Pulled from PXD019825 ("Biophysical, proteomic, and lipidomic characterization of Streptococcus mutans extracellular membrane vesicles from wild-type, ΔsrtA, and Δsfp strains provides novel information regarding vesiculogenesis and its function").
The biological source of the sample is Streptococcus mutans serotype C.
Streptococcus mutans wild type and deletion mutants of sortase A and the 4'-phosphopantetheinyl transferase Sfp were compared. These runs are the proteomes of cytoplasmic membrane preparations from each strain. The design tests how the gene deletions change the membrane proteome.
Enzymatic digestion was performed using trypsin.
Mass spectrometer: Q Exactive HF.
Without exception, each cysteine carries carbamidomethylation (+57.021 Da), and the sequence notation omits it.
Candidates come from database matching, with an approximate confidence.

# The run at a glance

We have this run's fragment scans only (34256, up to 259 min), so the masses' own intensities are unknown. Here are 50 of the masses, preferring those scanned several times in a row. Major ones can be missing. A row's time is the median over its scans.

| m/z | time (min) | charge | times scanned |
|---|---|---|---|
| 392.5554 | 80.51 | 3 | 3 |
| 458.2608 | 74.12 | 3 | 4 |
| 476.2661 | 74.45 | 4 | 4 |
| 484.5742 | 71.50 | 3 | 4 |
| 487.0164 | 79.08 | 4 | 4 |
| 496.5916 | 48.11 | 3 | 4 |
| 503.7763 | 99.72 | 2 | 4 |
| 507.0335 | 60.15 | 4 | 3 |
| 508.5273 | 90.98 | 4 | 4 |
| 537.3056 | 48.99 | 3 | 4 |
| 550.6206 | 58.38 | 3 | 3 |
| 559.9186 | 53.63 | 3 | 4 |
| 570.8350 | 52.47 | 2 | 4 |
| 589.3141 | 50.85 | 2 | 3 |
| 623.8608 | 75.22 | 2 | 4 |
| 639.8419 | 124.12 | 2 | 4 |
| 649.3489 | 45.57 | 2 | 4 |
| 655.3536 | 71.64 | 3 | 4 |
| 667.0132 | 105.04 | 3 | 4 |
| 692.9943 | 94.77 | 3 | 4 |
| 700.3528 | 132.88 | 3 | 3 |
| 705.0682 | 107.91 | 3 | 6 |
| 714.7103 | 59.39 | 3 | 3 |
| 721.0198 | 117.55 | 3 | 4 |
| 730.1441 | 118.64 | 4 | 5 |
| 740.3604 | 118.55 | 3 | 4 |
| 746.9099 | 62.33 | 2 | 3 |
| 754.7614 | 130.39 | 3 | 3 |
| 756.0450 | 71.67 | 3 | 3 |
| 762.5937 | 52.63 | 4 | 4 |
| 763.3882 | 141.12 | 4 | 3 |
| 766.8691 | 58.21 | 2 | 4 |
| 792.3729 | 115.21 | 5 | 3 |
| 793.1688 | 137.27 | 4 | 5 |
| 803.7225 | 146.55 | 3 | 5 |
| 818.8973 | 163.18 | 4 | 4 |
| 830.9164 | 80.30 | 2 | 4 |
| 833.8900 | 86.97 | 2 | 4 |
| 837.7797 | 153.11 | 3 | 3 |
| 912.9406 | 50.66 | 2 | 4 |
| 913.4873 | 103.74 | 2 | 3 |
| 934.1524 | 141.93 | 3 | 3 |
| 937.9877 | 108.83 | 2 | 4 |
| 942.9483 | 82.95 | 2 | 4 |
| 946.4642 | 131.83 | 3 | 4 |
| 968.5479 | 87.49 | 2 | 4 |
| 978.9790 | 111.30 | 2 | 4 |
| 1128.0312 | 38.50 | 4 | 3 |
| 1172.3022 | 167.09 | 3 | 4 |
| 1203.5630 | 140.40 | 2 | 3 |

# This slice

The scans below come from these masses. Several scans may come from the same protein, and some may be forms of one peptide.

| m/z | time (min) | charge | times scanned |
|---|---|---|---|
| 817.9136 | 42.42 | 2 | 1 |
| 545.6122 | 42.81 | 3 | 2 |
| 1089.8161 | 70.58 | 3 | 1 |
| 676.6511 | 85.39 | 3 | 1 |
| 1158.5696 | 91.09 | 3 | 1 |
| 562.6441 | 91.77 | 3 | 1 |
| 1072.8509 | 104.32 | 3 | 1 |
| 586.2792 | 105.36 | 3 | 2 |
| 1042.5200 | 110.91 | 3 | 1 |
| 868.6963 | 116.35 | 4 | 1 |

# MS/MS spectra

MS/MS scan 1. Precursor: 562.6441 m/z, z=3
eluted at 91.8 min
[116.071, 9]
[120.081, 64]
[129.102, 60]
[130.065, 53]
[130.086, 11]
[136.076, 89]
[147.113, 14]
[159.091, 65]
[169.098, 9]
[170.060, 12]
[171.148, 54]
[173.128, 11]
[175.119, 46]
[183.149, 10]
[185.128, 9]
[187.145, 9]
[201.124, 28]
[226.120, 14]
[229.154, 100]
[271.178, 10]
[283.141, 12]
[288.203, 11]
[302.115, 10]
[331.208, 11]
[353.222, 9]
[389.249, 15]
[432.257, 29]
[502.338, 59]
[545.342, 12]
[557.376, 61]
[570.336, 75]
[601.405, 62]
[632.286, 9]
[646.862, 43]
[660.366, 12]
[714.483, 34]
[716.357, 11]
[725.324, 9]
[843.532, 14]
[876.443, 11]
Fragment matches: 175.119 y1 | 288.203 y2 | 389.249 y3 | 502.338 y4 | 601.405 y5 | 714.483 y6 | 843.532 y7 | 271.178 y2-17 | 120.081 F immonium
Peptide candidates:
* VNQPFEQELVLTIR - 99%
From: Rqc2 homolog RqcH (rqcH, A0AAX1K3R5)

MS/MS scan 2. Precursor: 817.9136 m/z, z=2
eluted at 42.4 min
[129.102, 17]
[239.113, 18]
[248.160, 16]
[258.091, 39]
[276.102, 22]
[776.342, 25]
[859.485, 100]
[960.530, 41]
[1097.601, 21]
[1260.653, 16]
Fragment matches: 248.160 y2 | 859.485 y8 | 960.530 y9 | 1097.601 y10 | 1260.653 y11 | 276.102 b3 | 776.342 b7 | 129.102 y1-18 | 258.091 b3-18 | 239.113 internal HT
Peptide candidates:
* GSMVYHTPSVTLNTK - 90%
From: HTH DNA-binding protein (SMU_329, Q8DVY0)

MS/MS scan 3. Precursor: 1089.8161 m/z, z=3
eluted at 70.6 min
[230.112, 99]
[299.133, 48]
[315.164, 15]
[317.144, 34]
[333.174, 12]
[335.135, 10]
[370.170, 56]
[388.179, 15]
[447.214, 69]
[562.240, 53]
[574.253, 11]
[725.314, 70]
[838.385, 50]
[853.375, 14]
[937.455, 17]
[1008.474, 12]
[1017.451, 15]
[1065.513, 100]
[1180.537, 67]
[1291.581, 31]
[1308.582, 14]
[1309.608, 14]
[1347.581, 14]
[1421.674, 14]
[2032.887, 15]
Fragment matches: none
Peptide candidates: unknown

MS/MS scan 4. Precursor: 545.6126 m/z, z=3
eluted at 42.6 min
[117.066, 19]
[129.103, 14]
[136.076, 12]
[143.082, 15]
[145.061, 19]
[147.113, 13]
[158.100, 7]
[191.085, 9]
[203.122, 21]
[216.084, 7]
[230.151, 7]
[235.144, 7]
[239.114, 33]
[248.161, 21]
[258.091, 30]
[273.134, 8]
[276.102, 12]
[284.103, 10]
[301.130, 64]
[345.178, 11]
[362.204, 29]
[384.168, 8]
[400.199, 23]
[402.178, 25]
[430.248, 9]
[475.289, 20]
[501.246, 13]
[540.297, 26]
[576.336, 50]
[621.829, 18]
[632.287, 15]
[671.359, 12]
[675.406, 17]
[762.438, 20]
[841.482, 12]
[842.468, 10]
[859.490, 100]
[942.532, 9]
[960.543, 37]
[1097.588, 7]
Same neutral mass as scan 2, in a different charge state and at about the same time. Recurring here: scan 2's b3, y2, y8, y9 and y10.
Fragment matches: 147.113 y1 | 248.161 y2 | 362.204 y3 | 475.289 y4 | 576.336 y5 | 675.406 y6 | 762.438 y7 | 859.490 y8 | 430.248 y8^2 | 960.543 y9 | 1097.588 y10 | 145.061 b2 | 276.102 b3 | 129.103 y1-18 | 230.151 y2-18 | 345.178 y3-17 | 841.482 y8-18 | 842.468 y8-17 | 942.532 y9-18 | 540.297 y10-18^2 | 621.829 y11-18^2 | 671.359 y12-18^2 | 258.091 b3-18 | 117.066 a2 | 239.114 internal HT | 273.134 internal YH-28 | 301.130 internal YH | 384.168 internal YHT-18 | 400.199 internal VYH | 402.178 internal YHT | 501.246 internal VYHT | 136.076 Y immonium
Peptide candidates:
* GSMVYHTPSVTLNTK - 99%
From: HTH DNA-binding protein (SMU_329, Q8DVY0)

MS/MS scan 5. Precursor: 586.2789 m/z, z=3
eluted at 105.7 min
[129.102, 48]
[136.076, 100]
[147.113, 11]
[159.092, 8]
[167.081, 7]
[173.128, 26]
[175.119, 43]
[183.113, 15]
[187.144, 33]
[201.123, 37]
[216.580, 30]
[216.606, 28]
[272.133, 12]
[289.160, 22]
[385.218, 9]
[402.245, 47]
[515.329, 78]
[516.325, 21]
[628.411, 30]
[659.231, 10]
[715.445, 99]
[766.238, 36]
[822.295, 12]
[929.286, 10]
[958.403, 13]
Fragment matches: none
Peptide candidates: unassigned

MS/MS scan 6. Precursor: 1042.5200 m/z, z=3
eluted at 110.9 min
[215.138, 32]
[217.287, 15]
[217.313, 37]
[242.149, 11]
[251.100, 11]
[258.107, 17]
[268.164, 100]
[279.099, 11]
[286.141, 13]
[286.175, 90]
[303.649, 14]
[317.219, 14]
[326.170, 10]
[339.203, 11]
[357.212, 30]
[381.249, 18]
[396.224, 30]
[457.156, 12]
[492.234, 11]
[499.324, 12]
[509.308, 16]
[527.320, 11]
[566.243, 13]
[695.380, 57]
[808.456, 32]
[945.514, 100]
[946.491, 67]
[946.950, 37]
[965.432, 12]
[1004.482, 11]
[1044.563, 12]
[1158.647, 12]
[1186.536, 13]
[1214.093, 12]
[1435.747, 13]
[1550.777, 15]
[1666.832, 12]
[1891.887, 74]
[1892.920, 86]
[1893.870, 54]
Fragment matches: 317.219 y3 | 695.380 y6 | 808.456 y7 | 945.514 y8 | 1044.563 y9 | 1435.747 y12 | 1550.777 y13 | 1891.887 y16 | 286.175 b3 | 527.320 b6 | 396.224 y7-17^2 | 268.164 b3-18 | 381.249 b4-18 | 509.308 b6-18 | 499.324 a6 | 215.138 internal LT | 242.149 internal LAG | 251.100 internal DY-28 | 279.099 internal DY | 286.141 internal GID | 457.156 internal PEDD
Peptide candidates:
* ALTLAGIDYTTNPEDDYDLVHINTYGLK - 90%
From: Glycosyltransferase (IGS65_000790, A0AAX1K2N6)

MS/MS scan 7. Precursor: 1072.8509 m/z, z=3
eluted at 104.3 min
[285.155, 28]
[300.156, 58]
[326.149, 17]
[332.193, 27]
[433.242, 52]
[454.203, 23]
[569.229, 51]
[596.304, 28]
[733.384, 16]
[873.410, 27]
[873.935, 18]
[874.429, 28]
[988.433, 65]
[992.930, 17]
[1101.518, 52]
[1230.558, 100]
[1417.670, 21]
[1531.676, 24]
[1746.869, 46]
Fragment matches: 332.193 y3 | 433.242 y4 | 596.304 y5 | 873.410 y7 | 988.433 y8 | 1101.518 y9 | 1230.558 y10 | 1531.676 y13 | 992.930 y17^2 | 300.156 b3 | 454.203 internal PNNQ | 569.229 internal PNNQD
Peptide candidates:
* GELLTTYLNQVPNNQDSVELDNYYTGQK - 90%
From: Rqc2 homolog RqcH (rqcH, A0AAX1K3R5)

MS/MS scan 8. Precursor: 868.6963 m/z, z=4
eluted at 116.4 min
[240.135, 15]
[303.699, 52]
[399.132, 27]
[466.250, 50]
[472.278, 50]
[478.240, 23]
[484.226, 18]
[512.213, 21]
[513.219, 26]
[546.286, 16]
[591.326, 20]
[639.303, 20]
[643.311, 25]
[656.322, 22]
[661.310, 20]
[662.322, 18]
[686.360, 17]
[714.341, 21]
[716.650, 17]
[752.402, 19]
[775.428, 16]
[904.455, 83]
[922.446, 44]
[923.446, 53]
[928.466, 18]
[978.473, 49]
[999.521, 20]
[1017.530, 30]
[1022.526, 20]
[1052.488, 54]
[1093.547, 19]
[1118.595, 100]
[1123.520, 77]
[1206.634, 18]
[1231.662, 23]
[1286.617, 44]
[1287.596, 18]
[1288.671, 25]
Fragment matches: 686.360 y6 | 928.466 y8 | 999.521 y9 | 1286.617 y12 | 978.473 y18^2 | 1093.547 b20^2
Peptide candidates:
* DIPGSHVLIKDNLNPSDEIKTDAAELAAYFSK - 60%
* another sequence or form - 40%
From: Rqc2 homolog RqcH (rqcH, A0AAX1K3R5), if the peptide is right

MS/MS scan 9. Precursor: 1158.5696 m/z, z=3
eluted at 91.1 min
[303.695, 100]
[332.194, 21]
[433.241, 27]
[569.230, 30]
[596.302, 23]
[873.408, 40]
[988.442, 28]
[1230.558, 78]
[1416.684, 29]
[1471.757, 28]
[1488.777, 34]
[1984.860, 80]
Fragment matches: 332.194 y3 | 433.241 y4 | 596.302 y5 | 873.408 y7 | 988.442 y8 | 1230.558 y10 | 1416.684 y12 | 1984.860 y17 | 1488.777 b13 | 1471.757 b13-17 | 569.230 internal PNNQD
Peptide candidates:
* QKGELLTTYLNQVPNNQDSVELDNYYTGQK isolated at M+1 - 80%
* QKGELLTTYLN(deam)QVPNNQDSVELDNYYTGQK - 5%
* another sequence or form - 15%
Deamidation and a 13C precursor both add about 1 Da.
From: Rqc2 homolog RqcH (rqcH, A0AAX1K3R5)

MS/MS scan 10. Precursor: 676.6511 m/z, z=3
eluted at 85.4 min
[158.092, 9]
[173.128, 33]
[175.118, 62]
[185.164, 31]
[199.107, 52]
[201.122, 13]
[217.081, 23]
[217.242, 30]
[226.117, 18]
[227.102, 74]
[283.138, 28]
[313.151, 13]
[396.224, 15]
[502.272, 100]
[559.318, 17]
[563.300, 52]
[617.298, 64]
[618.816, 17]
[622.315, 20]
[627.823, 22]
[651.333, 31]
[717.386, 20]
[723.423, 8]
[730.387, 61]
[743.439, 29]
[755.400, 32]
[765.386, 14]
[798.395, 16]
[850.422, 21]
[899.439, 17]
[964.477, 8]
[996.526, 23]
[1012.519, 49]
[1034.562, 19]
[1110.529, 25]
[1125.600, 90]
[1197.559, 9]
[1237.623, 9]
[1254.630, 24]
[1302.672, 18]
Fragment matches: 175.118 y1 | 651.333 y5 | 798.395 y6 | 899.439 y7 | 1110.529 y9 | 1197.559 y10 | 217.081 b2 | 158.092 y1-17
Peptide candidates:
* TDFQNPQSPNTFTMIMR - 90%
From: Rqc2 homolog RqcH (rqcH, A0AAX1K3R5)

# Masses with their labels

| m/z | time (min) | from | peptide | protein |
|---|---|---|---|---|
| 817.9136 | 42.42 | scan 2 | GSMVYHTPSVTLNTK | HTH DNA-binding protein (Q8DVY0) |
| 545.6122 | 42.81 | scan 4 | GSMVYHTPSVTLNTK | HTH DNA-binding protein (Q8DVY0) |
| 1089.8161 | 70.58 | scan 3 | no label | - |
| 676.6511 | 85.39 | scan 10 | TDFQNPQSPNTFTMIMR | rqcH |
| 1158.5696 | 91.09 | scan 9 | QKGELLTTYLNQVPNNQDSVELDNYYTGQK isolated at M+1 (uncertain) | rqcH |
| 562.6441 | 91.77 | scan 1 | VNQPFEQELVLTIR | rqcH |
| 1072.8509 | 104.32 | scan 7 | GELLTTYLNQVPNNQDSVELDNYYTGQK | rqcH |
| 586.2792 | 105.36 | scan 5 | no label | - |
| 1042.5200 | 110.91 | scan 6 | ALTLAGIDYTTNPEDDYDLVHINTYGLK | Glycosyltransferase (A0AAX1K2N6) |
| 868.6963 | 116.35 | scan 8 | DIPGSHVLIKDNLNPSDEIKTDAAELAAYFSK (uncertain) | rqcH, if the peptide is right |

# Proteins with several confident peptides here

- Scans 1, 7, 9 and 10: 4 peptides of Rqc2 homolog RqcH (rqcH, A0AAX1K3R5). These scans cover residues 27-40, 64-80 and 311-340 of its 549 residues. Scan 8 may belong here too.